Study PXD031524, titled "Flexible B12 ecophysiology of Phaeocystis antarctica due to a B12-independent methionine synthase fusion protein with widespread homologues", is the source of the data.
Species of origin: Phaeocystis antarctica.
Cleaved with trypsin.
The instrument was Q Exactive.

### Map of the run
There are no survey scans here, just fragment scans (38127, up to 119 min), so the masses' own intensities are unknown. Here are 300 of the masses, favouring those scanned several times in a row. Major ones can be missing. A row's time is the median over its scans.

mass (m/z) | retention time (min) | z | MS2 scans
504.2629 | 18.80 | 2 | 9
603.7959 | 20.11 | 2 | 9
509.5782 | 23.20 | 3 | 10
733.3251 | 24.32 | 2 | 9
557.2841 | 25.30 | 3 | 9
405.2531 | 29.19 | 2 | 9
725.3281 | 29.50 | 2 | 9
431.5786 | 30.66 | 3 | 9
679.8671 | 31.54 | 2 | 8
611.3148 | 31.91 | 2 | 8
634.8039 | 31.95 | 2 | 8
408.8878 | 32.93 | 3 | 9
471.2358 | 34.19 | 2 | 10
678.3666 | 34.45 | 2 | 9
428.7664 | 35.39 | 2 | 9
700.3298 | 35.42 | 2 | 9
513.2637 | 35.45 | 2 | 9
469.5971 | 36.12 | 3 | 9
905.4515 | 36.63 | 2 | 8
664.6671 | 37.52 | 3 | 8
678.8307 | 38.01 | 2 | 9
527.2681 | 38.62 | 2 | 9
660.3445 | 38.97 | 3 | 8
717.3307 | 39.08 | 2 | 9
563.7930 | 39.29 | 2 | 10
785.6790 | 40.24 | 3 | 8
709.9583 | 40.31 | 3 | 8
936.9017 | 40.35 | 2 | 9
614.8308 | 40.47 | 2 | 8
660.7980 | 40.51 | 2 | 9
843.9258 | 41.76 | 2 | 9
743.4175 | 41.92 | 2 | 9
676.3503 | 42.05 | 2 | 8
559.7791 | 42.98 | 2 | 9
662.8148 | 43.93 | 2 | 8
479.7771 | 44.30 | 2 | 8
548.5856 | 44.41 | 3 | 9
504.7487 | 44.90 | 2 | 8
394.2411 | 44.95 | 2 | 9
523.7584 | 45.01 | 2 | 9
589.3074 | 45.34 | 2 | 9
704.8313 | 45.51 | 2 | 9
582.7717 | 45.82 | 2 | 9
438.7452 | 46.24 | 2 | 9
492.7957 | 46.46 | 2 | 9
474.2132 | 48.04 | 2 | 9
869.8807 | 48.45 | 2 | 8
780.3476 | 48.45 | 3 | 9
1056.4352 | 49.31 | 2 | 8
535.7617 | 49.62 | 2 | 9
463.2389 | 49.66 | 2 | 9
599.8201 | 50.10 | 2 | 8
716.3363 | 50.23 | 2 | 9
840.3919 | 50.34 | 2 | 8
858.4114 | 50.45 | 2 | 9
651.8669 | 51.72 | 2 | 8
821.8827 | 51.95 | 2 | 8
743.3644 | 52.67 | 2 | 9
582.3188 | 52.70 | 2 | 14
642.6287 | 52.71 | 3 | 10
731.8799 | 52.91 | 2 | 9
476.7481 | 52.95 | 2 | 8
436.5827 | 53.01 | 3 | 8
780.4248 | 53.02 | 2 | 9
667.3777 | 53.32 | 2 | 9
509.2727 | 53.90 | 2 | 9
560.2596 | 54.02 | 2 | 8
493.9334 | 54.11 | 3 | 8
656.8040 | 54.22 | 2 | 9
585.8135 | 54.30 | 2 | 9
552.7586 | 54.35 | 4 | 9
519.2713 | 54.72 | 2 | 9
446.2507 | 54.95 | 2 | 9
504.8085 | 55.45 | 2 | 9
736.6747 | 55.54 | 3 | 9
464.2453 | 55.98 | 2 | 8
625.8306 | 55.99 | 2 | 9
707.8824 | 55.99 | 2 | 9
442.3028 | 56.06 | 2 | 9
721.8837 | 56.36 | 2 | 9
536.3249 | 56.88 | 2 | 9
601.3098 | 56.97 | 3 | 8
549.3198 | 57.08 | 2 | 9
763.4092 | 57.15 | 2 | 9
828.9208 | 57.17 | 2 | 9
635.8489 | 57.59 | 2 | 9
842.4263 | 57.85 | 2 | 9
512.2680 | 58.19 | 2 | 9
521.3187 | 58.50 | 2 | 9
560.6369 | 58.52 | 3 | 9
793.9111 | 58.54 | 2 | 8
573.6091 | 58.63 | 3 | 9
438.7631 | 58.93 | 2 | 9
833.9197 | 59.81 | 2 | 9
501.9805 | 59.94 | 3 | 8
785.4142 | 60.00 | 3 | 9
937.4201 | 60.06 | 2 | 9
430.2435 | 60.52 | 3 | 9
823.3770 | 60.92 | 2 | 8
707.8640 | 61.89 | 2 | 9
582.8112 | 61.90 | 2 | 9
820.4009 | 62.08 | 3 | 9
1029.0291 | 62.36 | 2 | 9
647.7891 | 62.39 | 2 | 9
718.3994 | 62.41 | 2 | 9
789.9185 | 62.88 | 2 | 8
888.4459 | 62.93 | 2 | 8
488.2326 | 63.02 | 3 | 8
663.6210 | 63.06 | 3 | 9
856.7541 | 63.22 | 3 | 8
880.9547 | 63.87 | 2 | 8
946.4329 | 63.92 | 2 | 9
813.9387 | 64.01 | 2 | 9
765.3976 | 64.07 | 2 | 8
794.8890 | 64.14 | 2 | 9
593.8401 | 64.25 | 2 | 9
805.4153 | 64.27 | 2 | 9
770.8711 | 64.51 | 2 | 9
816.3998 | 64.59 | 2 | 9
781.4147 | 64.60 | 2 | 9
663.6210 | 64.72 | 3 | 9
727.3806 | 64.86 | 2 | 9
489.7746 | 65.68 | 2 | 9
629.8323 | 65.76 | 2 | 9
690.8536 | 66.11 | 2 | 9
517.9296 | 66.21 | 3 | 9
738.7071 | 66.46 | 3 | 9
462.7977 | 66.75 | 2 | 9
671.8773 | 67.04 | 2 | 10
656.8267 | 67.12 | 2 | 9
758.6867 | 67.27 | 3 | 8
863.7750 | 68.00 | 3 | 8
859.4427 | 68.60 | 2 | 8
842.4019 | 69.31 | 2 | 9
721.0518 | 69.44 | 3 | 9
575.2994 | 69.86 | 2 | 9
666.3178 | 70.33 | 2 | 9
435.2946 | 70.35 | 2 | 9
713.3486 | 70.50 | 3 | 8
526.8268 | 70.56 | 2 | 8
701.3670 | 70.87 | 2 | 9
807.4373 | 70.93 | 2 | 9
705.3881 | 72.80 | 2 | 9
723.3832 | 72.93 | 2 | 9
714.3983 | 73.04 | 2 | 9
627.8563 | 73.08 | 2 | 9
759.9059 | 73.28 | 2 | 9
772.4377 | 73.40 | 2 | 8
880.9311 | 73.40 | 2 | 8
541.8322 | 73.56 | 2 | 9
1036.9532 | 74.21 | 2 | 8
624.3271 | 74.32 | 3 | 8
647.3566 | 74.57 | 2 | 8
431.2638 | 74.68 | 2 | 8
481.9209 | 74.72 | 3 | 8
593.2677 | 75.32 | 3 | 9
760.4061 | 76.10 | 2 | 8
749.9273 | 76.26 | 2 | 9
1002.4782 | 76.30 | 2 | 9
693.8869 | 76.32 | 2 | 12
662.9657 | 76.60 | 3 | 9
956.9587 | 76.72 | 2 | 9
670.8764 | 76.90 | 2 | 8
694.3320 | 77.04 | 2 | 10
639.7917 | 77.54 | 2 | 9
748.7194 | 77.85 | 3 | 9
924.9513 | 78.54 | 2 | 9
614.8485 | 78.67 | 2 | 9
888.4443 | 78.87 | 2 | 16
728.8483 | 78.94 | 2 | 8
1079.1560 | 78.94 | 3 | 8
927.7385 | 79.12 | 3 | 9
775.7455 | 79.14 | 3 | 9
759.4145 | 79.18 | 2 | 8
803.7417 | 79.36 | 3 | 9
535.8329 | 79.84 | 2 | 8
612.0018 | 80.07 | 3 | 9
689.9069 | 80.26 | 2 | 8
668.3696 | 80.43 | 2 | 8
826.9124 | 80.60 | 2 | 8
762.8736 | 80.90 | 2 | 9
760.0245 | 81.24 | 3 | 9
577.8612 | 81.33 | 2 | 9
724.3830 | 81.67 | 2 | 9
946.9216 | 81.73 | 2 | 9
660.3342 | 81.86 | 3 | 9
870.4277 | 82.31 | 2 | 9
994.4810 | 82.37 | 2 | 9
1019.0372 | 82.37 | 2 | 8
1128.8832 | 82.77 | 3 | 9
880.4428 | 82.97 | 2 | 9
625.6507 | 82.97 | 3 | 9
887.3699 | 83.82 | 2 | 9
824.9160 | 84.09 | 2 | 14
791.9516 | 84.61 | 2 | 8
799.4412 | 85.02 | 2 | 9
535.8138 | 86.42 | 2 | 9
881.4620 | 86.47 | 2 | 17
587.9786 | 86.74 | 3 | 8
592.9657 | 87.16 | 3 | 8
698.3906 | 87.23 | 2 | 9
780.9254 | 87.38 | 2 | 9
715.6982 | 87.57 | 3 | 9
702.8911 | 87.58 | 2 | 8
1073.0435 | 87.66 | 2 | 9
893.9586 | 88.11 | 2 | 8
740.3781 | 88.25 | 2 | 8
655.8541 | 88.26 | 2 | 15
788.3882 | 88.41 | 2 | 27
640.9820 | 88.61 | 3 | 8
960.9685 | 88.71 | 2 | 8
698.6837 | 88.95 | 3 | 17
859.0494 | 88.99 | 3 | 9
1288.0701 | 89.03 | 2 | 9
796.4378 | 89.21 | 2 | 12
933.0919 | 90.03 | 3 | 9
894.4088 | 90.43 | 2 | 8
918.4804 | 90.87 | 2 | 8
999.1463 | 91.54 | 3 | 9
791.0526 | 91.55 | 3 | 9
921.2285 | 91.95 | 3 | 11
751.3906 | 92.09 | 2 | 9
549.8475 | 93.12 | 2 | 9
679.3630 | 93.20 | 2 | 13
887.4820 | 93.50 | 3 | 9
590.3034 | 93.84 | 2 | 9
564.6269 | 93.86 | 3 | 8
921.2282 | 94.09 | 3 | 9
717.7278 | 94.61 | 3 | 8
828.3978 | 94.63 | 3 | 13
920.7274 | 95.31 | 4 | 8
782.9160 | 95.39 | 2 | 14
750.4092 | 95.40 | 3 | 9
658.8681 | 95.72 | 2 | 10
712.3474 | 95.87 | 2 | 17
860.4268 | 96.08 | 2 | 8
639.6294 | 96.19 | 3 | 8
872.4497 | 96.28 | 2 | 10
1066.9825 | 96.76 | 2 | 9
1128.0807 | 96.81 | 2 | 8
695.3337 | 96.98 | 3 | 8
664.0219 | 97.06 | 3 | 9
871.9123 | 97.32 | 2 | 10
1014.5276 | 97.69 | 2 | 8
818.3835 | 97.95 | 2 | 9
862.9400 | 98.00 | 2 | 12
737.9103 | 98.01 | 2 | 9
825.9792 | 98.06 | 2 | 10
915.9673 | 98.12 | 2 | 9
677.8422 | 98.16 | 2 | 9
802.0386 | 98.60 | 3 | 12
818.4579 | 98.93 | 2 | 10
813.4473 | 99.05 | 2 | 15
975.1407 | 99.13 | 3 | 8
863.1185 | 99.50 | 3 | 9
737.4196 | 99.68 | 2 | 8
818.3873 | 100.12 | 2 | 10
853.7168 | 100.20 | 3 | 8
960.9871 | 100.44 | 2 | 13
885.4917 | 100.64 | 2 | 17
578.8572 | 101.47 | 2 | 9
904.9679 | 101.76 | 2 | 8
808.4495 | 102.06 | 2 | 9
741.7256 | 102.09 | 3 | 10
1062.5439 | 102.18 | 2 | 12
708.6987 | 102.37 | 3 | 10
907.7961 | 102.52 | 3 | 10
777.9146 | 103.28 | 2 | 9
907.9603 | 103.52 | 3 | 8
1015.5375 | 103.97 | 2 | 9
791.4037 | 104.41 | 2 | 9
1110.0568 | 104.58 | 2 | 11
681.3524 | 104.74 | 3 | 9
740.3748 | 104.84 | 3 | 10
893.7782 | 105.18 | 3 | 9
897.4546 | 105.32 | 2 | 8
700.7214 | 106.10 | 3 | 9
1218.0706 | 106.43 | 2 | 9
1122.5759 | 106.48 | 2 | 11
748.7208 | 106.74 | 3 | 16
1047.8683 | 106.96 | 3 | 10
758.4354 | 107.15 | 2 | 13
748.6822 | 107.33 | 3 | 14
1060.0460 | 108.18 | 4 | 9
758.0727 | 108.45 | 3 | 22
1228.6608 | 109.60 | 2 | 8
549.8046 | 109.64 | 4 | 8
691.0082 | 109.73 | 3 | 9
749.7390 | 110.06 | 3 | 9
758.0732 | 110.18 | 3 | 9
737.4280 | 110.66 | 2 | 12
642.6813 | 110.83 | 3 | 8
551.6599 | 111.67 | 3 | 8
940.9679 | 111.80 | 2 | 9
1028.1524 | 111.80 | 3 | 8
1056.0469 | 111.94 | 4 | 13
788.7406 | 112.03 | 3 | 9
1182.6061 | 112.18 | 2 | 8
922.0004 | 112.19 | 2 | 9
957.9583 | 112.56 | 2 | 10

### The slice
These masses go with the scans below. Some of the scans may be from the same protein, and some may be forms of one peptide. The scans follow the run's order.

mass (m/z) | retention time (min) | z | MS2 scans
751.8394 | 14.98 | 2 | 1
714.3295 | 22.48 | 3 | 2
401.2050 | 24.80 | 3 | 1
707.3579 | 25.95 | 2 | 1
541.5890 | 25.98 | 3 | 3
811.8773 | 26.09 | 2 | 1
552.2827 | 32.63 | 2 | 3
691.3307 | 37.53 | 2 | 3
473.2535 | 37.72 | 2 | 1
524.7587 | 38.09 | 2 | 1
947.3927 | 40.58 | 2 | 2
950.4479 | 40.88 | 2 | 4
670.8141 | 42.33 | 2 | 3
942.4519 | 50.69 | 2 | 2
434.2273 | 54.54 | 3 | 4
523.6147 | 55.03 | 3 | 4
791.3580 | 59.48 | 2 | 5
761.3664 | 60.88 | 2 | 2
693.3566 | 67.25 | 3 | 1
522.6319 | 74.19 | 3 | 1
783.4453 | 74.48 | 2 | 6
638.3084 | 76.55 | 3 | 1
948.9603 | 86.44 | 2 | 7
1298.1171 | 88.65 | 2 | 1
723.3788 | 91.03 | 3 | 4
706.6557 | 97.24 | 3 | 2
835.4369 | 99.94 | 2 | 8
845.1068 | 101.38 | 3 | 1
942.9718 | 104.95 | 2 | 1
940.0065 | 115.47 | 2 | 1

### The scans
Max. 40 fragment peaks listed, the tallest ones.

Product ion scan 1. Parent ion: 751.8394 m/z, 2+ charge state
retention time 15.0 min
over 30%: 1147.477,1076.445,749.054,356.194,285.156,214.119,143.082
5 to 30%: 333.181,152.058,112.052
Annotation:
m/z 333.181: y3 +GEK
m/z 1076.445: y11
m/z 143.082: b2 +AA
m/z 214.119: b3 +A
m/z 285.156: b4 +A
m/z 356.194: b5 +A
Candidate sequences:
1. AAAAAAGENGDAEAGEK (good, 90%)
Protein: Nop domain-containing protein (PANT1444_LOCUS20872, A0A7S0NG10)

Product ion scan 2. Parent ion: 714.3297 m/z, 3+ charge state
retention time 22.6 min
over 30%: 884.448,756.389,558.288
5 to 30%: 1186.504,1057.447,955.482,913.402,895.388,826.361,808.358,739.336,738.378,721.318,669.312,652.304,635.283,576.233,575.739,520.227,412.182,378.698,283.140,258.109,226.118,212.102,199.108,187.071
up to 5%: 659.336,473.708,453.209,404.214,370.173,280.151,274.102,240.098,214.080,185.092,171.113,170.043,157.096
Annotation:
m/z 404.214: y4
m/z 558.288: y6 +PG
m/z 659.336: y7 +T
m/z 756.389: y8 +P
m/z 378.698: y8++
m/z 884.448: y10 +GA
m/z 955.482: y11 +A
m/z 185.092: b2 +SP
m/z 453.209: b5 +GPN
m/z 652.304: b7 +QA
m/z 739.336: b8 +S
m/z 826.361: b9 +S
m/z 913.402: b10 +S
m/z 1057.447: b12 +SG
m/z 1186.504: b13 +E
m/z 738.378: y8-H2O
m/z 635.283: b7-NH3
m/z 808.358: b9-H2O
m/z 895.388: b10-H2O
m/z 157.096: a2
m/z 171.113: internal-PT-CO
m/z 187.071: internal-GE
m/z 199.108: internal-PT
m/z 212.102: internal-PN
m/z 226.118: internal-GAP
m/z 240.098: internal-GEA-H2O
m/z 258.109: internal-GEA
m/z 274.102: internal-SGE
m/z 283.140: internal-PGGA
m/z 412.182: internal-PGGAE
Candidate sequences:
1. SPGPNQASSSSGEAGAPTPGGAEK (firm, 98%)
Protein: FCP1 homology domain-containing protein (PANT1444_LOCUS11864, A0A7S0EQG2)

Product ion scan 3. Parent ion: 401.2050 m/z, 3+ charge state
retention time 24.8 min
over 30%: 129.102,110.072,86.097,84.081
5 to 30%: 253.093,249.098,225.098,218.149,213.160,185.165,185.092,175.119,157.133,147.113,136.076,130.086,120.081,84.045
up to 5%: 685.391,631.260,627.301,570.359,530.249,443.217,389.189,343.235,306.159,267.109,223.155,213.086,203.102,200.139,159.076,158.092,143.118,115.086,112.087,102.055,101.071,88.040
Annotation:
m/z 147.113: y1 +K
m/z 218.149: y2 +A
m/z 389.189: y6++
m/z 213.160: b2 +IV
m/z 129.102: y1-H2O
m/z 130.086: y1-NH3
m/z 200.139: y2-H2O
m/z 185.165: a2
m/z 185.092: internal-PD-CO
m/z 213.086: internal-PD
m/z 225.098: internal-DH-CO
m/z 253.093: internal-DH
m/z 84.045: immonium Q-NH3
m/z 84.081: immonium K-NH3
m/z 86.097: immonium L/I
m/z 88.040: immonium D
m/z 101.071: immonium Q
m/z 110.072: immonium H
m/z 136.076: immonium Y
Candidate sequences:
1. IVPDHQMYAK (good, 90%)
Protein: Nop domain-containing protein (PANT1444_LOCUS20872, A0A7S0NG10)

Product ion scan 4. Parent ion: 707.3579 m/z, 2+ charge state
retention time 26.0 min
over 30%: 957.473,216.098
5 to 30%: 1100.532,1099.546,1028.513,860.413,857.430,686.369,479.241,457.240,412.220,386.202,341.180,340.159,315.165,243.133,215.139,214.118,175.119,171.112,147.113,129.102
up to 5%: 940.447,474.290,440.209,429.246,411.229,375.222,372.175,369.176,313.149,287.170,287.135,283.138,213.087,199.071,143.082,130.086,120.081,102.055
Annotation:
m/z 175.119: y1 +R
m/z 860.413: y9
m/z 957.473: y10 +P
m/z 479.241: y10++
m/z 1028.513: y11 +A
m/z 1099.546: y12 +A
m/z 216.098: b2 +TN
m/z 315.165: b3 +V
m/z 386.202: b4 +A
m/z 457.240: b5 +A
m/z 287.135: y2-NH3
m/z 940.447: y10-NH3
m/z 199.071: b2-NH3
m/z 369.176: b4-NH3
m/z 440.209: b5-NH3
m/z 287.170: a3
m/z 429.246: a5
m/z 143.082: internal-AA
m/z 171.112: internal-VA
m/z 214.118: internal-NV
m/z 283.138: internal-APGG
m/z 102.055: immonium E
Candidate sequences:
1. TNVAAPGGANVASER (good, 90%)
Protein: Protein kinase domain-containing protein (PANT1444_LOCUS2813, A0A7S0E1V6)

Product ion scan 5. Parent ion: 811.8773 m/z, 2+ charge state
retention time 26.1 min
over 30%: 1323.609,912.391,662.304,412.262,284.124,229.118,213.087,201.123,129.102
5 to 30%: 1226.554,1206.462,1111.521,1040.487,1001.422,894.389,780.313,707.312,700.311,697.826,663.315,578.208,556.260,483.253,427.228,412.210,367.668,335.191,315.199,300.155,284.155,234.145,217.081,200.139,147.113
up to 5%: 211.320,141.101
Annotation:
m/z 147.113: y1 +K
m/z 234.145: y2 +S
m/z 335.191: y3 +T
m/z 700.311: y6 +YSD
m/z 912.391: y8 +PD
m/z 1040.487: y9 +K
m/z 1111.521: y10 +A
m/z 556.260: y10++
m/z 1226.554: y11 +D
m/z 1323.609: y12 +P
m/z 662.304: y12++
m/z 697.826: y13++ +A
m/z 229.118: b2 +DI
m/z 300.155: b3 +A
m/z 129.102: y1-H2O
m/z 894.389: y8-H2O
m/z 201.123: a2
m/z 200.139: internal-AK
m/z 213.087: internal-PD
m/z 217.081: internal-DT
m/z 284.124: internal-APD
m/z 578.208: internal-PDYSD
Candidate sequences:
1. DIAPDAKPDYSDTSK (firm, 99%)
Protein: Uncharacterized protein (PANT1444_LOCUS7913, A0A7S0EIL9)

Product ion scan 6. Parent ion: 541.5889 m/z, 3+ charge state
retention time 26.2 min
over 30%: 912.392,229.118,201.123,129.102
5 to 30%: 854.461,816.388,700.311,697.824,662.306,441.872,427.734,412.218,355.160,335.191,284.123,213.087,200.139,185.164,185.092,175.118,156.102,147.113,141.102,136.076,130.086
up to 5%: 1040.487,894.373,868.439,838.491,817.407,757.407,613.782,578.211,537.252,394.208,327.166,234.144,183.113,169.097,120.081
Same neutral mass as scan 5, at another charge and at about the same time. The peaks in common include scan 5's y1, y2, y3, y6, y8, y9, y12++ and y13++.
Annotation:
m/z 147.113: y1 +K
m/z 234.144: y2 +S
m/z 335.191: y3 +T
m/z 537.252: y5 +SD
m/z 700.311: y6 +Y
m/z 912.392: y8 +PD
m/z 1040.487: y9 +K
m/z 613.782: y11++ +DA
m/z 662.306: y12++ +P
m/z 441.872: y12+++
m/z 697.824: y13++ +A
m/z 229.118: b2 +DI
m/z 129.102: y1-H2O
m/z 130.086: y1-NH3
m/z 201.123: a2
m/z 141.102: internal-AP-CO
m/z 169.097: internal-AP
m/z 185.092: internal-PD-CO
m/z 200.139: internal-AK
m/z 213.087: internal-PD
m/z 284.123: internal-APD
m/z 355.160: internal-APDA
m/z 412.218: internal-PDAK
m/z 578.211: internal-PDYSD
m/z 136.076: immonium Y
Candidate sequences:
1. DIAPDAKPDYSDTSK (firm, 99%)
Protein: Uncharacterized protein (PANT1444_LOCUS7913, A0A7S0EIL9)

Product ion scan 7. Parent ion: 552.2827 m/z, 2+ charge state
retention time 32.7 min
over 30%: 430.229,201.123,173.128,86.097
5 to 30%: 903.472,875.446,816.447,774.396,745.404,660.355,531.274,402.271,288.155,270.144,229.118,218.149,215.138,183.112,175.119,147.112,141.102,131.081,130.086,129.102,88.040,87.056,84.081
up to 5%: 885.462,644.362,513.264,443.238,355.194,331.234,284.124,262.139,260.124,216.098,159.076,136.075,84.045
Annotation:
m/z 147.112: y1 +K
m/z 218.149: y2 +A
m/z 331.234: y3 +L
m/z 402.271: y4 +A
m/z 660.355: y6 +EE
m/z 774.396: y7 +N
m/z 875.446: y8 +T
m/z 229.118: b2 +DL
m/z 129.102: y1-H2O
m/z 130.086: y1-NH3
m/z 88.040: a1
m/z 201.123: a2
m/z 215.138: internal-LT
m/z 216.098: internal-TN
m/z 84.045: immonium E-H2O
m/z 84.081: immonium K-NH3
m/z 86.097: immonium L/I
m/z 87.056: immonium N
Candidate sequences:
1. DLTNEEALAK (firm, 99%)
Protein: NAD-dependent epimerase/dehydratase domain-containing protein (PANT1444_LOCUS17555, A0A7S0NBW1)

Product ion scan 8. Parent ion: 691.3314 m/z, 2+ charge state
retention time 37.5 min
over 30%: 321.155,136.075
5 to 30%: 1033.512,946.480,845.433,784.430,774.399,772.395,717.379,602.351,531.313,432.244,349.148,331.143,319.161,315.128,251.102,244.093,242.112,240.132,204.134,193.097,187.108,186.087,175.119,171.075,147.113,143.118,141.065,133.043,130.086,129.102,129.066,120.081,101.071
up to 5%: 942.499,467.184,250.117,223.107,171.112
Annotation:
m/z 147.113: y1 +K
m/z 204.134: y2 +G
m/z 319.161: y3 +D
m/z 432.244: y4 +L
m/z 531.313: y5 +V
m/z 602.351: y6 +A
m/z 717.379: y7 +D
m/z 774.399: y8 +G
m/z 845.433: y9 +A
m/z 946.480: y10 +T
m/z 1033.512: y11 +S
m/z 129.066: b2 +AG
m/z 186.087: b3 +G
m/z 349.148: b4 +Y
m/z 129.102: y1-H2O
m/z 130.086: y1-NH3
m/z 187.108: y2-NH3
m/z 331.143: b4-H2O
m/z 101.071: a2
m/z 321.155: a4
m/z 143.118: internal-AV-CO
m/z 171.112: internal-AV
m/z 223.107: internal-YS-CO
m/z 244.093: internal-AGD
m/z 251.102: internal-YS
m/z 315.128: internal-AGDA
m/z 136.075: immonium Y
Candidate sequences:
1. AGGYSTAGDAVLDGK (firm, 99%)
Protein: Nop domain-containing protein (PANT1444_LOCUS20872, A0A7S0NG10)

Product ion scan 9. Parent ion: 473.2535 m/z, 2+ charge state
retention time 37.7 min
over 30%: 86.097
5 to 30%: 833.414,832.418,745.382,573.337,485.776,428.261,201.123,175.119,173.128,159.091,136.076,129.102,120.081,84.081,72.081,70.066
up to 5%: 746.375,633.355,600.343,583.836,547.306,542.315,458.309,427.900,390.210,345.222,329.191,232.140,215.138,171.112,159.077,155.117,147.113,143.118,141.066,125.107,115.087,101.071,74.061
Annotation:
m/z 175.119: y1 +R
m/z 232.140: y2 +G
m/z 345.222: y3 +I
m/z 458.309: y4 +L
m/z 573.337: y5 +D
m/z 745.382: y7 +GD
m/z 832.418: y8 +S
m/z 201.123: b2 +LS
m/z 173.128: a2
m/z 143.118: internal-IG-CO
m/z 171.112: internal-IG
m/z 86.097: immonium L/I
Candidate sequences:
1. LSGDDLIGR (firm, 99%)
Protein: C2 domain-containing protein (PANT1444_LOCUS6956, A0A7S0HGU0)

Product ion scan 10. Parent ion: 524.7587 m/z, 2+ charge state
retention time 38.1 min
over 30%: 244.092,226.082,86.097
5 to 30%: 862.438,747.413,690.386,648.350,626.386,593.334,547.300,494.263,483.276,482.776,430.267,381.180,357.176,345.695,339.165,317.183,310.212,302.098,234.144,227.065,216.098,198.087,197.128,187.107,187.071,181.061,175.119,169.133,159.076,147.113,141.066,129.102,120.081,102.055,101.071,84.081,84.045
Annotation:
m/z 175.119: y1 +R
m/z 547.300: y4 +C[+57.0215]LV
m/z 648.350: y5 +T
m/z 747.413: y6 +V
m/z 862.438: y7 +D
m/z 187.071: b2 +GE
m/z 302.098: b3 +D
m/z 159.076: a2
m/z 84.045: immonium E-H2O
m/z 86.097: immonium L/I
m/z 102.055: immonium E
Candidate sequences:
1. GEDVTC[+57.0215]LVR (firm, 99%)
Protein: NAD(P)-binding domain-containing protein (PANT1444_LOCUS16818, A0A7S0F645)

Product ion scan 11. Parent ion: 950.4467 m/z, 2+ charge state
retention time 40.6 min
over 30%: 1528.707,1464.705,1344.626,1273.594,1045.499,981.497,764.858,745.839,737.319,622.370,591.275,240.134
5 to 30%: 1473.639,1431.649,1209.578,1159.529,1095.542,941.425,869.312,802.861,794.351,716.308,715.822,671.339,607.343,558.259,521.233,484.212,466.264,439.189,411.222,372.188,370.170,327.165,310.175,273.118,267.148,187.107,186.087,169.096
Annotation:
m/z 310.175: y2 +YK
m/z 411.222: y3 +T
m/z 558.259: y4 +M[+15.9949]
m/z 671.339: y5 +L
m/z 1045.499: y8 +PNY
m/z 1159.529: y9 +N
m/z 1273.594: y10 +N
m/z 1344.626: y11 +A
m/z 1431.649: y12 +S
m/z 1528.707: y13 +P
m/z 764.858: y13++
m/z 187.107: b2 +VS
m/z 372.188: b4 +AN
m/z 607.343: y5-CH4SO
m/z 981.497: y8-CH4SO
m/z 1095.542: y9-CH4SO
m/z 1464.705: y13-CH4SO
m/z 169.096: b2-H2O
m/z 240.134: b3-H2O
m/z 186.087: internal-AN
m/z 273.118: internal-SAN
m/z 370.170: internal-SANP
m/z 484.212: internal-PSANN
Candidate sequences:
1. VSANPSANNPNYLM[+15.9949]TYK (firm, 99%)
Protein: C2 domain-containing protein (PANT1444_LOCUS6956, A0A7S0HGU0)

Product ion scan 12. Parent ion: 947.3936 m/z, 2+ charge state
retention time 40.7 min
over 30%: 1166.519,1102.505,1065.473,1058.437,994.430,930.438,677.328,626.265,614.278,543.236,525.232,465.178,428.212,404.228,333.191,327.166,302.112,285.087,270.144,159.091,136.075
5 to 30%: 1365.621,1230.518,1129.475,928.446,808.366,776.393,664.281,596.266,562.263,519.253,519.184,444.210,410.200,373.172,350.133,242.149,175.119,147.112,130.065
Annotation:
m/z 147.112: y1 +K
m/z 626.265: y5
m/z 1058.437: y9
m/z 1129.475: y10 +A
m/z 1230.518: y11 +T
m/z 302.112: b2 +WD
m/z 465.178: b3 +Y
m/z 664.281: b5 +AQ
m/z 808.366: y7-CH4SO
m/z 994.430: y9-CH4SO
m/z 1065.473: y10-CH4SO
m/z 1166.519: y11-CH4SO
m/z 1365.621: y13-CH4SO
m/z 350.133: internal-DYA
m/z 136.075: immonium Y
m/z 159.091: immonium W
Candidate sequences:
1. WDYAQTAGEM[+15.9949]VGM[+31.9898]MQK (speculative, 20%)
2. WDYAQTAGEM[+15.9949]VGMM[+31.9898]QK (speculative, 20%)
3. another sequence or form (tentative, 60%)
Protein: C2 domain-containing protein (PANT1444_LOCUS6956, A0A7S0HGU0), if the peptide is right

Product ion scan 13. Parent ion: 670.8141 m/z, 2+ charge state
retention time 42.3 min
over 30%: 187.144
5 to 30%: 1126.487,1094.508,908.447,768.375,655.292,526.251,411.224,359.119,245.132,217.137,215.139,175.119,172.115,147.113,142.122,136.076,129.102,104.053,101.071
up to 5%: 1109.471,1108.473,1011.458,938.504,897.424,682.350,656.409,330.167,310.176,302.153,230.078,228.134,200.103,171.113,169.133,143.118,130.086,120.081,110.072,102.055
Annotation:
m/z 147.113: y1 +K
m/z 310.176: y2 +Y
m/z 411.224: y3 +T
m/z 526.251: y4 +D
m/z 655.292: y5 +E
m/z 768.375: y6 +L
m/z 897.424: y7 +E
m/z 1011.458: y8 +N
m/z 1126.487: y9 +D
m/z 215.139: b2 +TI
m/z 330.167: b3 +D
m/z 129.102: y1-H2O
m/z 130.086: y1-NH3
m/z 1108.473: y9-H2O
m/z 1109.471: y9-NH3
m/z 187.144: a2
m/z 230.078: internal-DN
m/z 359.119: internal-DNE
m/z 102.055: immonium E
m/z 136.076: immonium Y
Candidate sequences:
1. TIDNELEDTYK (firm, 99%)
Protein: C2 domain-containing protein (PANT1444_LOCUS6956, A0A7S0HGU0)

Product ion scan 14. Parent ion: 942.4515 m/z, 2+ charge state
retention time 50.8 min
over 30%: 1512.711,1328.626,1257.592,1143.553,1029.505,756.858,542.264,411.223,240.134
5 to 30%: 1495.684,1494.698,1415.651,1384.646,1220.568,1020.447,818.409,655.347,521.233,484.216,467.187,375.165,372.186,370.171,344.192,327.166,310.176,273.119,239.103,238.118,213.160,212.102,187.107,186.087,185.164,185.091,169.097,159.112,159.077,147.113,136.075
Against scan 11, this peptide measures about 15.99 Da lighter. Recurring here: scan 11's b2, b4, y2 and y3. Moved by the same mass: scan 11's y4 to 542.264, y5 to 655.347, y8 to 1029.505, y9 to 1143.553, y10 to 1257.592.
Annotation:
m/z 147.113: y1 +K
m/z 310.176: y2 +Y
m/z 411.223: y3 +T
m/z 542.264: y4 +M
m/z 655.347: y5 +L
m/z 818.409: y6 +Y
m/z 1029.505: y8 +PN
m/z 1143.553: y9 +N
m/z 1257.592: y10 +N
m/z 1328.626: y11 +A
m/z 1415.651: y12 +S
m/z 1512.711: y13 +P
m/z 756.858: y13++
m/z 187.107: b2 +VS
m/z 372.186: b4 +AN
m/z 1494.698: y13-H2O
m/z 1495.684: y13-NH3
m/z 169.097: b2-H2O
m/z 240.134: b3-H2O
m/z 159.112: a2
m/z 344.192: a4
m/z 159.077: internal-SA
m/z 185.091: internal-PS
m/z 186.087: internal-AN
m/z 212.102: internal-NP
m/z 273.119: internal-SAN
m/z 370.171: internal-SANP
m/z 375.165: internal-PNY
m/z 484.216: internal-PSANN
m/z 136.075: immonium Y
Candidate sequences:
1. VSANPSANNPNYLMTYK (firm, 99%)
Protein: C2 domain-containing protein (PANT1444_LOCUS6956, A0A7S0HGU0)

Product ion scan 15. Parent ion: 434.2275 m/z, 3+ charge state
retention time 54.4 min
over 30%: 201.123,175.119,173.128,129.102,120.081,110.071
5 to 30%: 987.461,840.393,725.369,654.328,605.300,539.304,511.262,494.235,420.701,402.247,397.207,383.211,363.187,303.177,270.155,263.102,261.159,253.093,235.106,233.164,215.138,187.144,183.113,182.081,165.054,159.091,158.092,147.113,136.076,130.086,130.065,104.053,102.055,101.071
Annotation:
m/z 175.119: y1 +R
m/z 303.177: y3 +GA
m/z 402.247: y4 +V
m/z 539.304: y5 +H
m/z 270.155: y5++
m/z 654.328: y6 +D
m/z 725.369: y7 +A
m/z 363.187: y7++
m/z 840.393: y8 +D
m/z 420.701: y8++
m/z 987.461: y9 +F
m/z 494.235: y9++
m/z 201.123: b2 +IS
m/z 158.092: y1-NH3
m/z 183.113: b2-H2O
m/z 173.128: a2
m/z 233.164: internal-IF-CO
m/z 235.106: internal-FD-CO
m/z 253.093: internal-DH
m/z 261.159: internal-IF
m/z 263.102: internal-FD
m/z 110.071: immonium H
m/z 120.081: immonium F
Candidate sequences:
1. ISIFDADHVGAR (firm, 99%)
Protein: C2 domain-containing protein (PANT1444_LOCUS6956, A0A7S0HGU0)

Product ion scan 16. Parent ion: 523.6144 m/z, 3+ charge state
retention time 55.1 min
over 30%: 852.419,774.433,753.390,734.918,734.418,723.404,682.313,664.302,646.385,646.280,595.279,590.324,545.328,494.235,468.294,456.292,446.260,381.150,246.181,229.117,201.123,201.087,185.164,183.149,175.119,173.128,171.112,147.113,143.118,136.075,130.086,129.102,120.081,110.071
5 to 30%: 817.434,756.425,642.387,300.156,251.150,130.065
Annotation:
m/z 147.113: y1 +K
m/z 246.181: y2 +V
m/z 446.260: y4 +AE
m/z 545.328: y5 +V
m/z 774.433: y8 +GAT
m/z 381.150: b4
m/z 494.235: b5 +L
m/z 595.279: b6 +T
m/z 682.313: b7 +S
m/z 852.419: b9 +LG
m/z 129.102: y1-H2O
m/z 130.086: y1-NH3
m/z 756.425: y8-H2O
m/z 664.302: b7-H2O
m/z 143.118: internal-LG-CO
m/z 171.112: internal-LG
m/z 173.128: internal-SL-CO
m/z 201.087: internal-AE
m/z 201.123: internal-SL
m/z 229.117: internal-EV
m/z 251.150: internal-HL
m/z 300.156: internal-VAE
m/z 110.071: immonium H
Candidate sequences:
1. DGAHLTSLGATVAEVK (firm, 99%)
Protein: NAD-dependent epimerase/dehydratase domain-containing protein (PANT1444_LOCUS17555, A0A7S0NBW1)

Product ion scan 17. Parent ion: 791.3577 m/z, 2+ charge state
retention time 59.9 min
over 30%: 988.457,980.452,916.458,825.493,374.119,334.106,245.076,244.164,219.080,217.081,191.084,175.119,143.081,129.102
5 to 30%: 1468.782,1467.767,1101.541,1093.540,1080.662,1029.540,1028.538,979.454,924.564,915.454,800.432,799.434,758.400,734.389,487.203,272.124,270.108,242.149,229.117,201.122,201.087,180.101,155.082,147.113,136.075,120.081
Annotation:
m/z 147.113: y1 +K
m/z 244.164: y2 +P
m/z 758.400: y7
m/z 988.457: y9 +DD
m/z 1101.541: y10 +L
m/z 219.080: b2 +M[+15.9949]A
m/z 334.106: b3 +D
m/z 129.102: y1-H2O
m/z 155.082: b2-CH4SO
m/z 270.108: b3-CH4SO
m/z 191.084: a2
m/z 120.081: immonium F
Candidate sequences:
1. M[+15.9949]ADFLDDGELNTPK (firm, 99%)
Protein: C2 domain-containing protein (PANT1444_LOCUS6956, A0A7S0HGU0)

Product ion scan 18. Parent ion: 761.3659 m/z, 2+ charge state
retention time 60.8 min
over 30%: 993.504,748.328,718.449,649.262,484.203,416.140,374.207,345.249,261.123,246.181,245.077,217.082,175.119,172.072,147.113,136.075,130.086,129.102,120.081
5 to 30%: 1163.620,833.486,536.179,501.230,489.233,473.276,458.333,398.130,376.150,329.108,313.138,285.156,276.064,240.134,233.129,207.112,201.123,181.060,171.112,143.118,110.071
Annotation:
m/z 147.113: y1 +K
m/z 246.181: y2 +V
m/z 345.249: y3 +V
m/z 458.333: y4 +I
m/z 718.449: y6 +PY
m/z 993.504: y8 +C[+57.0215]D
m/z 1163.620: y10 +GL
m/z 245.077: b2 +DE
m/z 416.140: b4 +NG
m/z 129.102: y1-H2O
m/z 130.086: y1-NH3
m/z 398.130: b4-H2O
m/z 217.082: a2
m/z 143.118: internal-GL-CO
m/z 171.112: internal-GL
m/z 172.072: internal-NG
m/z 233.129: internal-PY-CO
m/z 261.123: internal-PY
m/z 276.064: internal-C[+57.0215]D
m/z 285.156: internal-NGL
m/z 374.207: internal-PYI
m/z 376.150: internal-DPY
m/z 473.276: internal-PYIV
m/z 489.233: internal-DPYI
m/z 536.179: internal-C[+57.0215]DPY
m/z 136.075: immonium Y
Candidate sequences:
1. DENGLC[+57.0215]DPYIVVK (firm, 99%)
Protein: C2 domain-containing protein (PANT1444_LOCUS6956, A0A7S0HGU0)

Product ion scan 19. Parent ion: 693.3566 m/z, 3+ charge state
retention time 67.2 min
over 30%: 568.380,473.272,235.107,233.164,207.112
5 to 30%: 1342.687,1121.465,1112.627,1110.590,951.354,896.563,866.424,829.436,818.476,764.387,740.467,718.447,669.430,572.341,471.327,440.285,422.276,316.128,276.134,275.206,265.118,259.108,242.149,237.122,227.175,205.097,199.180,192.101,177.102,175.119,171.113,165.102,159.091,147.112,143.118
Annotation:
m/z 147.112: y1 +K
m/z 718.447: y6
m/z 233.164: a2
Candidate sequences:
1. FLPAKDENGLC[+57.0215]DPYIVVK (tentative, 60%)
2. another sequence or form (tentative, 40%)
Protein: C2 domain-containing protein (PANT1444_LOCUS6956, A0A7S0HGU0), if the peptide is right

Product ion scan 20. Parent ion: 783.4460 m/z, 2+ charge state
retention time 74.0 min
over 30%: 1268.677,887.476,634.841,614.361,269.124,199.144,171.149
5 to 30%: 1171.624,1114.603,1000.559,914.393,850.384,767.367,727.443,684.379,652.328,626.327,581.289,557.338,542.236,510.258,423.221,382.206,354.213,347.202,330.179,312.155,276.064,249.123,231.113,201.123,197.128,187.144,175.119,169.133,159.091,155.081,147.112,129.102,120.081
Annotation:
m/z 175.119: y1 +R
m/z 347.202: y3 +AT
m/z 557.338: y5 +PI
m/z 614.361: y6 +G
m/z 727.443: y7 +I
m/z 887.476: y8 +C[+57.0215]
m/z 1000.559: y9 +L
m/z 1114.603: y10 +N
m/z 1171.624: y11 +G
m/z 1268.677: y12 +P
m/z 634.841: y12++
m/z 684.379: y13++ +V
m/z 199.144: b2 +VV
m/z 330.179: y3-NH3
m/z 626.327: y12-NH3++
m/z 171.149: a2
m/z 155.081: internal-PG
m/z 169.133: internal-VP-CO
m/z 197.128: internal-VP
m/z 269.124: internal-PGN
m/z 382.206: internal-PGNL
m/z 542.236: internal-PGNLC[+57.0215]
Candidate sequences:
1. VVVPGNLC[+57.0215]IGPIATR (firm, 99%)
Protein: NAD-dependent epimerase/dehydratase domain-containing protein (PANT1444_LOCUS17555, A0A7S0NBW1)
Apparently also in the isolation window: FTVDC[+57.0215]SQPVDDGIM[+15.9949]DAASFEK (3+, m/z 783.34): y1 147.112, b2 249.123, y3 423.221, y4 510.258, y5 581.289, y6 652.328, y8 914.393

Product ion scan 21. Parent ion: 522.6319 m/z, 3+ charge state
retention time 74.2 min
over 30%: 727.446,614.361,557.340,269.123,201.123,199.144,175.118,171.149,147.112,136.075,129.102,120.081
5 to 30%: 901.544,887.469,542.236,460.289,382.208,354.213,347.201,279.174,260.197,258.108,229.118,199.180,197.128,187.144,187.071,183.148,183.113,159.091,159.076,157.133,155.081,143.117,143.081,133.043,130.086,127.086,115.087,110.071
The same neutral mass as scan 20, in a different charge state and at about the same time. Recurring here: that scan's b2, y1, y3, y5, y6, y7 and y8.
Annotation:
m/z 175.118: y1 +R
m/z 347.201: y3 +AT
m/z 460.289: y4 +I
m/z 557.340: y5 +P
m/z 279.174: y5++
m/z 614.361: y6 +G
m/z 727.446: y7 +I
m/z 887.469: y8 +C[+57.0215]
m/z 199.144: b2 +VV
m/z 171.149: a2
m/z 269.123: internal-PGN
m/z 382.208: internal-PGNL
m/z 542.236: internal-PGNLC[+57.0215]
m/z 133.043: immonium C(cam)
Candidate sequences:
1. VVVPGNLC[+57.0215]IGPIATR (firm, 99%)
Protein: NAD-dependent epimerase/dehydratase domain-containing protein (PANT1444_LOCUS17555, A0A7S0NBW1)

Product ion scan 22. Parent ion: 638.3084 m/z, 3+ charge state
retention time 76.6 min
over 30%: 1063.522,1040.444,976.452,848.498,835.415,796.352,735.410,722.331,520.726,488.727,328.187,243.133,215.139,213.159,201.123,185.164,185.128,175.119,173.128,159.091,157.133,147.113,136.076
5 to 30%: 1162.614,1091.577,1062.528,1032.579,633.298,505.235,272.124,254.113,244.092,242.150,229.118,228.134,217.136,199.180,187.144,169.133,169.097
Annotation:
m/z 175.119: y1 +R
m/z 505.235: y4 +NTD
m/z 633.298: y5 +Q
m/z 796.352: y6 +Y
m/z 1040.444: y8 +PM[+15.9949]
m/z 520.726: y8++
m/z 243.133: b2 +LE
m/z 976.452: y8-CH4SO
m/z 488.727: y8-CH4SO++
m/z 215.139: a2
m/z 254.113: internal-PSS-H2O
m/z 272.124: internal-PSS
m/z 136.076: immonium Y
Candidate sequences:
1. LEFPSSIVPM[+15.9949]YQNTDR (good, 90%)
Protein: C2 domain-containing protein (PANT1444_LOCUS6956, A0A7S0HGU0)

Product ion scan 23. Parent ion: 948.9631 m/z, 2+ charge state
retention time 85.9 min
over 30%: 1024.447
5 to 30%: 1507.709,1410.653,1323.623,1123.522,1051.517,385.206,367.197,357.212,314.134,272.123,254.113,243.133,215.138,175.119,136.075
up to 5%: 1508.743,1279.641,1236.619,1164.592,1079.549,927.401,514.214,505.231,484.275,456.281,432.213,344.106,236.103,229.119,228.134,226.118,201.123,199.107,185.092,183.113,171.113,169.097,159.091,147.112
Compared with scan 22, the neutral mass is about 15.99 Da lighter. Recurring here: scan 22's b2, y1 and y4. Shifted by that mass: scan 22's y8 to 1024.447.
Annotation:
m/z 175.119: y1 +R
m/z 505.231: y4 +NTD
m/z 927.401: y7 +MYQ
m/z 1024.447: y8 +P
m/z 1123.522: y9 +V
m/z 1236.619: y10 +I
m/z 1323.623: y11 +S
m/z 1410.653: y12 +S
m/z 1507.709: y13 +P
m/z 243.133: b2 +LE
m/z 215.138: a2
m/z 183.113: internal-SI-H2O
m/z 185.092: internal-PS
m/z 201.123: internal-SI
m/z 254.113: internal-PSS-H2O
m/z 272.123: internal-PSS
m/z 385.206: internal-PSSI
m/z 484.275: internal-PSSIV
m/z 136.075: immonium Y
Candidate sequences:
1. LEFPSSIVPMYQNTDR (firm, 99%)
Protein: C2 domain-containing protein (PANT1444_LOCUS6956, A0A7S0HGU0)

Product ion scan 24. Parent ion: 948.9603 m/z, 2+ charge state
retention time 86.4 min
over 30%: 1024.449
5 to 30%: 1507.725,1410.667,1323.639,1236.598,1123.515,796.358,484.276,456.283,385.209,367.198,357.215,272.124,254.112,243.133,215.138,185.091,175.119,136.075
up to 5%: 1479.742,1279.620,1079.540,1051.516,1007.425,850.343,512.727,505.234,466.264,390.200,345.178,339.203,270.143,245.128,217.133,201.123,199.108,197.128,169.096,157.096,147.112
The same precursor as scan 23. The peaks in common include that scan's y1, y4, y8, y9, y10, y11, y12 and y13.
Annotation:
m/z 175.119: y1 +R
m/z 505.234: y4 +NTD
m/z 796.358: y6 +YQ
m/z 1024.449: y8 +PM
m/z 512.727: y8++
m/z 1123.515: y9 +V
m/z 1236.598: y10 +I
m/z 1323.639: y11 +S
m/z 1410.667: y12 +S
m/z 1507.725: y13 +P
m/z 243.133: b2 +LE
m/z 390.200: b3 +F
m/z 1007.425: y8-NH3
m/z 215.138: a2
m/z 157.096: internal-PS-CO
m/z 185.091: internal-PS
m/z 197.128: internal-VP
m/z 201.123: internal-SI
m/z 217.133: internal-FP-CO
m/z 245.128: internal-FP
m/z 254.112: internal-PSS-H2O
m/z 272.124: internal-PSS
m/z 385.209: internal-PSSI
m/z 484.276: internal-PSSIV
m/z 136.075: immonium Y
Candidate sequences:
1. LEFPSSIVPMYQNTDR (firm, 99%)
Protein: C2 domain-containing protein (PANT1444_LOCUS6956, A0A7S0HGU0)

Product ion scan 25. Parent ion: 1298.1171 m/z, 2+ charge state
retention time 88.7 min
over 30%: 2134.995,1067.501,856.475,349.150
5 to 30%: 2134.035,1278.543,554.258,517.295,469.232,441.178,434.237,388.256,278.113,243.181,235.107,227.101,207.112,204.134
Annotation:
m/z 204.134: y2 +GK
m/z 388.256: y4 +LA
m/z 517.295: y5 +E
m/z 856.475: y8 +PEI
m/z 1067.501: y20++
m/z 235.107: b2 +AY
m/z 349.150: b3 +N
m/z 207.112: a2
m/z 227.101: internal-PE
m/z 278.113: internal-YN
m/z 441.178: internal-PPMD
m/z 469.232: internal-PEIE
m/z 554.258: internal-PPMDL
Candidate sequences:
1. AYNLPPMDLNGSTDSYPEIELAGK (good, 90%)
Protein: C2 domain-containing protein (PANT1444_LOCUS6956, A0A7S0HGU0)

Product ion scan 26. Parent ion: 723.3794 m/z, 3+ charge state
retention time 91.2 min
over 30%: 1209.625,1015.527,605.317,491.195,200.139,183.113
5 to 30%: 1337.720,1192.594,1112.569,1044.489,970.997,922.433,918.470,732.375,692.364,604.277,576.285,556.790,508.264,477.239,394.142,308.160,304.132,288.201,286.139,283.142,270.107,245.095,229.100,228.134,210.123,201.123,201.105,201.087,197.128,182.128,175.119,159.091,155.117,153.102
Annotation:
m/z 175.119: y1 +R
m/z 288.201: y2 +L
m/z 918.470: y7
m/z 1015.527: y8 +P
m/z 508.264: y8++
m/z 1112.569: y9 +P
m/z 556.790: y9++
m/z 1209.625: y10 +P
m/z 605.317: y10++
m/z 1337.720: y11 +K
m/z 970.997: y16++
m/z 228.134: b2 +QV
m/z 1192.594: y10-NH3
m/z 210.123: b2-H2O
m/z 308.160: b3-NH3
m/z 200.139: a2
m/z 197.128: internal-VP
m/z 201.105: internal-PM-CO
m/z 229.100: internal-PM
m/z 394.142: internal-MFD
m/z 491.195: internal-PMFD
m/z 604.277: internal-PMFDI
m/z 732.375: internal-PMFDIK
Candidate sequences:
1. QVPMFDIKPPPPEQFELR (firm, 99%)
Protein: C2 domain-containing protein (PANT1444_LOCUS6956, A0A7S0HGU0)

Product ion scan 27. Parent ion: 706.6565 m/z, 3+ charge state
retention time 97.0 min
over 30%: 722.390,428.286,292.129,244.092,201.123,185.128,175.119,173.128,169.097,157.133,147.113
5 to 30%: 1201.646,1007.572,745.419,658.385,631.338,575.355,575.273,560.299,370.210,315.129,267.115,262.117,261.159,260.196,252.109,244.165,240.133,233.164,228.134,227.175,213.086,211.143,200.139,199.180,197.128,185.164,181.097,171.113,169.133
Annotation:
m/z 147.113: y1 +K
m/z 260.196: y2 +I
m/z 428.286: y4 +PA
m/z 575.355: y5 +F
m/z 722.390: y6 +M[+15.9949]
m/z 185.128: b2 +AL
m/z 157.133: a2
m/z 315.129: internal-NEA
Candidate sequences:
1. ALFNEAMDDM[+15.9949]ELM[+15.9949]FPAIK (tentative, 45%)
2. ALFNEAM[+15.9949]DDMELM[+15.9949]FPAIK (tentative, 40%)
Protein: C2 domain-containing protein (PANT1444_LOCUS6956, A0A7S0HGU0)

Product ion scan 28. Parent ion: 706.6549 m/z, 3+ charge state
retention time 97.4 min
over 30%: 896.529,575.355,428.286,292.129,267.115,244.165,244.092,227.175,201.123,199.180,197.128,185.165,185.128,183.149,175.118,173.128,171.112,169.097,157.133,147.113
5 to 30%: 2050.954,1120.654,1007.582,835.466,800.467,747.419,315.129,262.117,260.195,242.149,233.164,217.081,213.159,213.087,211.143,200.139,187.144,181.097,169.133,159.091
Annotation:
m/z 147.113: y1 +K
m/z 260.195: y2 +I
m/z 428.286: y4 +PA
m/z 575.355: y5 +F
m/z 835.466: y7 +LM[+15.9949]
m/z 185.128: b2 +AL
m/z 157.133: a2
m/z 315.129: internal-NEA
Candidate sequences:
1. ALFNEAMDDM[+15.9949]ELM[+15.9949]FPAIK (tentative, 45%)
2. ALFNEAM[+15.9949]DDMELM[+15.9949]FPAIK (tentative, 40%)
3. another sequence or form (speculative, 15%)
Protein: C2 domain-containing protein (PANT1444_LOCUS6956, A0A7S0HGU0)

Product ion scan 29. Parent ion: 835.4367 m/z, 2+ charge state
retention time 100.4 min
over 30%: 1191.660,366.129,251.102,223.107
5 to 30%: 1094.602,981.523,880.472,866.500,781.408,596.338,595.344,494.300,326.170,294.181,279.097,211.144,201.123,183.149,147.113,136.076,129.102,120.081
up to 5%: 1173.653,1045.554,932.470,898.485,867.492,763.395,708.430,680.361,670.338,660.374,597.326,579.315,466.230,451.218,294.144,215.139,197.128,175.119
Annotation:
m/z 147.113: y1 +K
m/z 294.181: y2 +F
m/z 494.300: y4 +TV
m/z 595.344: y5 +T
m/z 708.430: y6 +L
m/z 866.500: y8 +GT
m/z 981.523: y9 +D
m/z 1094.602: y10 +I
m/z 1191.660: y11 +P
m/z 596.338: y11++
m/z 251.102: b2 +SY
m/z 366.129: b3 +D
m/z 129.102: y1-H2O
m/z 1173.653: y11-H2O
m/z 223.107: a2
m/z 183.149: internal-LP-CO
m/z 197.128: internal-TL-H2O
m/z 201.123: internal-TV
m/z 211.144: internal-LP
m/z 215.139: internal-TL
m/z 279.097: internal-YD
m/z 326.170: internal-DLP
m/z 597.326: internal-PIDGTL
m/z 120.081: immonium F
m/z 136.076: immonium Y
Candidate sequences:
1. SYDLPIDGTLTTVFK (firm, 99%)
Protein: C2 domain-containing protein (PANT1444_LOCUS6956, A0A7S0HGU0)

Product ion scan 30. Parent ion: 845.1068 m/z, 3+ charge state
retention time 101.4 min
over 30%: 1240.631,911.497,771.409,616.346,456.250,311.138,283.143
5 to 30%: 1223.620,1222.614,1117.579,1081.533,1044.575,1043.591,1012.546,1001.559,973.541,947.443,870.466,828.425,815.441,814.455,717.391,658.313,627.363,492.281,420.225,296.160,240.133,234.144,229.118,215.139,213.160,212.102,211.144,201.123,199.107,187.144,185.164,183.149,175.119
Annotation:
m/z 234.144: y2 +SK
m/z 420.225: y3 +W
m/z 616.346: y5 +PV
m/z 717.391: y6 +T
m/z 911.497: y8 +PP
m/z 456.250: y8++
m/z 1012.546: y9 +T
m/z 1240.631: y12 +GGN
m/z 311.138: b2 +FY
m/z 1081.533: b9
m/z 1222.614: y12-H2O
m/z 283.143: a2
m/z 183.149: internal-LP-CO
m/z 185.164: internal-LV-CO
m/z 187.144: internal-LT-CO
m/z 199.107: internal-TP
m/z 211.144: internal-LP
m/z 213.160: internal-LV
m/z 215.139: internal-LT
m/z 296.160: internal-TPP
m/z 492.281: internal-PPTPV
m/z 1223.620: y12-H2O iso1
Candidate sequences:
1. FYLPLTQAM[+15.9949]LVGGNTPPTPVWSK (good, 90%)
Protein: C2 domain-containing protein (PANT1444_LOCUS6956, A0A7S0HGU0)

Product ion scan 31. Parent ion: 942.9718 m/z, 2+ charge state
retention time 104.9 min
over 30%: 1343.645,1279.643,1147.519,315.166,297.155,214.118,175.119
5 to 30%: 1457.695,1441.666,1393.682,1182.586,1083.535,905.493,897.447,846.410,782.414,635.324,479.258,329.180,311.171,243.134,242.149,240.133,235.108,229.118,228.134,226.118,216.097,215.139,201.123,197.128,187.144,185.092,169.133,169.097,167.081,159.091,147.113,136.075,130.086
Annotation:
m/z 175.119: y1 +R
m/z 846.410: y6
m/z 1147.519: y8 +WD
m/z 1343.645: y10 +PV
m/z 1457.695: y11 +N
m/z 214.118: b2 +VN
m/z 315.166: b3 +T
m/z 782.414: y6-CH4SO
m/z 897.447: y7-CH4SO
m/z 1182.586: y9-CH4SO
m/z 1279.643: y10-CH4SO
m/z 1393.682: y11-CH4SO
m/z 297.155: b3-H2O
m/z 311.171: internal-NPV
m/z 329.180: internal-NTL
m/z 136.075: immonium Y
m/z 159.091: immonium W
Candidate sequences:
1. VNTLNPVWDYTM[+15.9949]IFR (firm, 99%)
Protein: C2 domain-containing protein (PANT1444_LOCUS6956, A0A7S0HGU0)

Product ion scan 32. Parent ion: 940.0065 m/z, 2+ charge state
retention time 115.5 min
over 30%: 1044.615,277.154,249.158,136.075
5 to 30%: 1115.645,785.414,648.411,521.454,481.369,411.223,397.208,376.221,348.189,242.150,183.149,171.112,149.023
Annotation:
m/z 648.411: y6
m/z 1044.615: y10
m/z 1115.645: y11 +A
m/z 277.154: b2 +YI
m/z 376.221: b3 +V
m/z 249.158: a2
m/z 171.112: internal-VA
m/z 242.150: internal-VAA
m/z 397.208: internal-PIAD
m/z 136.075: immonium Y
Candidate sequences:
1. YIVAADMAPIADVFAALK (good, 90%)
Protein: NAD-dependent epimerase/dehydratase domain-containing protein (PANT1444_LOCUS17555, A0A7S0NBW1)

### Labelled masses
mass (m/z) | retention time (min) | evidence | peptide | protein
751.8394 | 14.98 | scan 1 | AAAAAAGENGDAEAGEK | Nop domain-containing protein (A0A7S0NG10)
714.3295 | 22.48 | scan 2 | SPGPNQASSSSGEAGAPTPGGAEK | FCP1 homology domain-containing protein (A0A7S0EQG2)
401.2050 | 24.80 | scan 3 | IVPDHQMYAK | Nop domain-containing protein (A0A7S0NG10)
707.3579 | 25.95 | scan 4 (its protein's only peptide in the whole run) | TNVAAPGGANVASER | Protein kinase domain-containing protein (A0A7S0E1V6) (rests on one peptide)
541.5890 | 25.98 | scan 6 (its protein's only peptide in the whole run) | DIAPDAKPDYSDTSK | Uncharacterized protein (A0A7S0EIL9) (rests on one peptide)
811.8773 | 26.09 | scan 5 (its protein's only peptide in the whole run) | DIAPDAKPDYSDTSK | Uncharacterized protein (A0A7S0EIL9) (rests on one peptide)
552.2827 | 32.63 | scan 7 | DLTNEEALAK | NAD-dependent epimerase/dehydratase domain-containing protein (A0A7S0NBW1)
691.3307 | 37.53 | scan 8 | AGGYSTAGDAVLDGK | Nop domain-containing protein (A0A7S0NG10)
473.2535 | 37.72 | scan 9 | LSGDDLIGR | C2 domain-containing protein (A0A7S0HGU0)
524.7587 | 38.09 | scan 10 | GEDVTC[+57.0215]LVR | NAD(P)-binding domain-containing protein (A0A7S0F645)
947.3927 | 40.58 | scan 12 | WDYAQTAGEM[+15.9949]VGM[+31.9898]MQK (only a guess) | C2 domain-containing protein (A0A7S0HGU0), if the peptide is right
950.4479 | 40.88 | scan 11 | VSANPSANNPNYLM[+15.9949]TYK | C2 domain-containing protein (A0A7S0HGU0)
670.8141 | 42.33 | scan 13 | TIDNELEDTYK | C2 domain-containing protein (A0A7S0HGU0)
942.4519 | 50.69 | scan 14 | VSANPSANNPNYLMTYK | C2 domain-containing protein (A0A7S0HGU0)
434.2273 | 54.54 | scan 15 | ISIFDADHVGAR | C2 domain-containing protein (A0A7S0HGU0)
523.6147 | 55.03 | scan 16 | DGAHLTSLGATVAEVK | NAD-dependent epimerase/dehydratase domain-containing protein (A0A7S0NBW1)
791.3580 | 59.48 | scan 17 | M[+15.9949]ADFLDDGELNTPK | C2 domain-containing protein (A0A7S0HGU0)
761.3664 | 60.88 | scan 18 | DENGLC[+57.0215]DPYIVVK | C2 domain-containing protein (A0A7S0HGU0)
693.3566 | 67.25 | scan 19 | FLPAKDENGLC[+57.0215]DPYIVVK (uncertain) | C2 domain-containing protein (A0A7S0HGU0), if the peptide is right
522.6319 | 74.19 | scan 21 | VVVPGNLC[+57.0215]IGPIATR | NAD-dependent epimerase/dehydratase domain-containing protein (A0A7S0NBW1)
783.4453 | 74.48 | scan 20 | VVVPGNLC[+57.0215]IGPIATR | NAD-dependent epimerase/dehydratase domain-containing protein (A0A7S0NBW1)
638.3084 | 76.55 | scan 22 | LEFPSSIVPM[+15.9949]YQNTDR | C2 domain-containing protein (A0A7S0HGU0)
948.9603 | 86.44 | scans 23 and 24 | LEFPSSIVPMYQNTDR | C2 domain-containing protein (A0A7S0HGU0)
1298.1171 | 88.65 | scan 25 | AYNLPPMDLNGSTDSYPEIELAGK | C2 domain-containing protein (A0A7S0HGU0)
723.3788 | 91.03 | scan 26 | QVPMFDIKPPPPEQFELR | C2 domain-containing protein (A0A7S0HGU0)
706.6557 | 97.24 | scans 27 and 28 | ALFNEAMDDM[+15.9949]ELM[+15.9949]FPAIK (site uncertain) | C2 domain-containing protein (A0A7S0HGU0)
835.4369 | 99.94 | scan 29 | SYDLPIDGTLTTVFK | C2 domain-containing protein (A0A7S0HGU0)
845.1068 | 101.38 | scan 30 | FYLPLTQAM[+15.9949]LVGGNTPPTPVWSK | C2 domain-containing protein (A0A7S0HGU0)
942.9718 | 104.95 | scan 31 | VNTLNPVWDYTM[+15.9949]IFR | C2 domain-containing protein (A0A7S0HGU0)
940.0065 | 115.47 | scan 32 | YIVAADMAPIADVFAALK | NAD-dependent epimerase/dehydratase domain-containing protein (A0A7S0NBW1)

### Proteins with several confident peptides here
- Scans 1, 3 and 8: 3 peptides of Nop domain-containing protein (PANT1444_LOCUS20872, A0A7S0NG10). These scans cover residues 199-208, 428-442 and 468-484 of its 506 residues.
- Scans 7, 16, 20, 21 and 32: 4 peptides of NAD-dependent epimerase/dehydratase domain-containing protein (PANT1444_LOCUS17555, A0A7S0NBW1). These scans cover residues 37-62, 185-199 and 251-268 of its 332 residues.
- Scans 9, 11, 13, 14, 15, 17, 18, 22, 23, 24, 25, 26, 27, 28, 29, 30 and 31: 13 peptides of C2 domain-containing protein (PANT1444_LOCUS6956, A0A7S0HGU0). These scans cover residues 80-95, 97-111, 401-415, 508-525, 643-655, 704-735, 829-845, 946-959, 966-976, 1041-1064, 1099-1110 and 1168-1185 of its 1449 residues. Scans 12 and 19 may belong here too.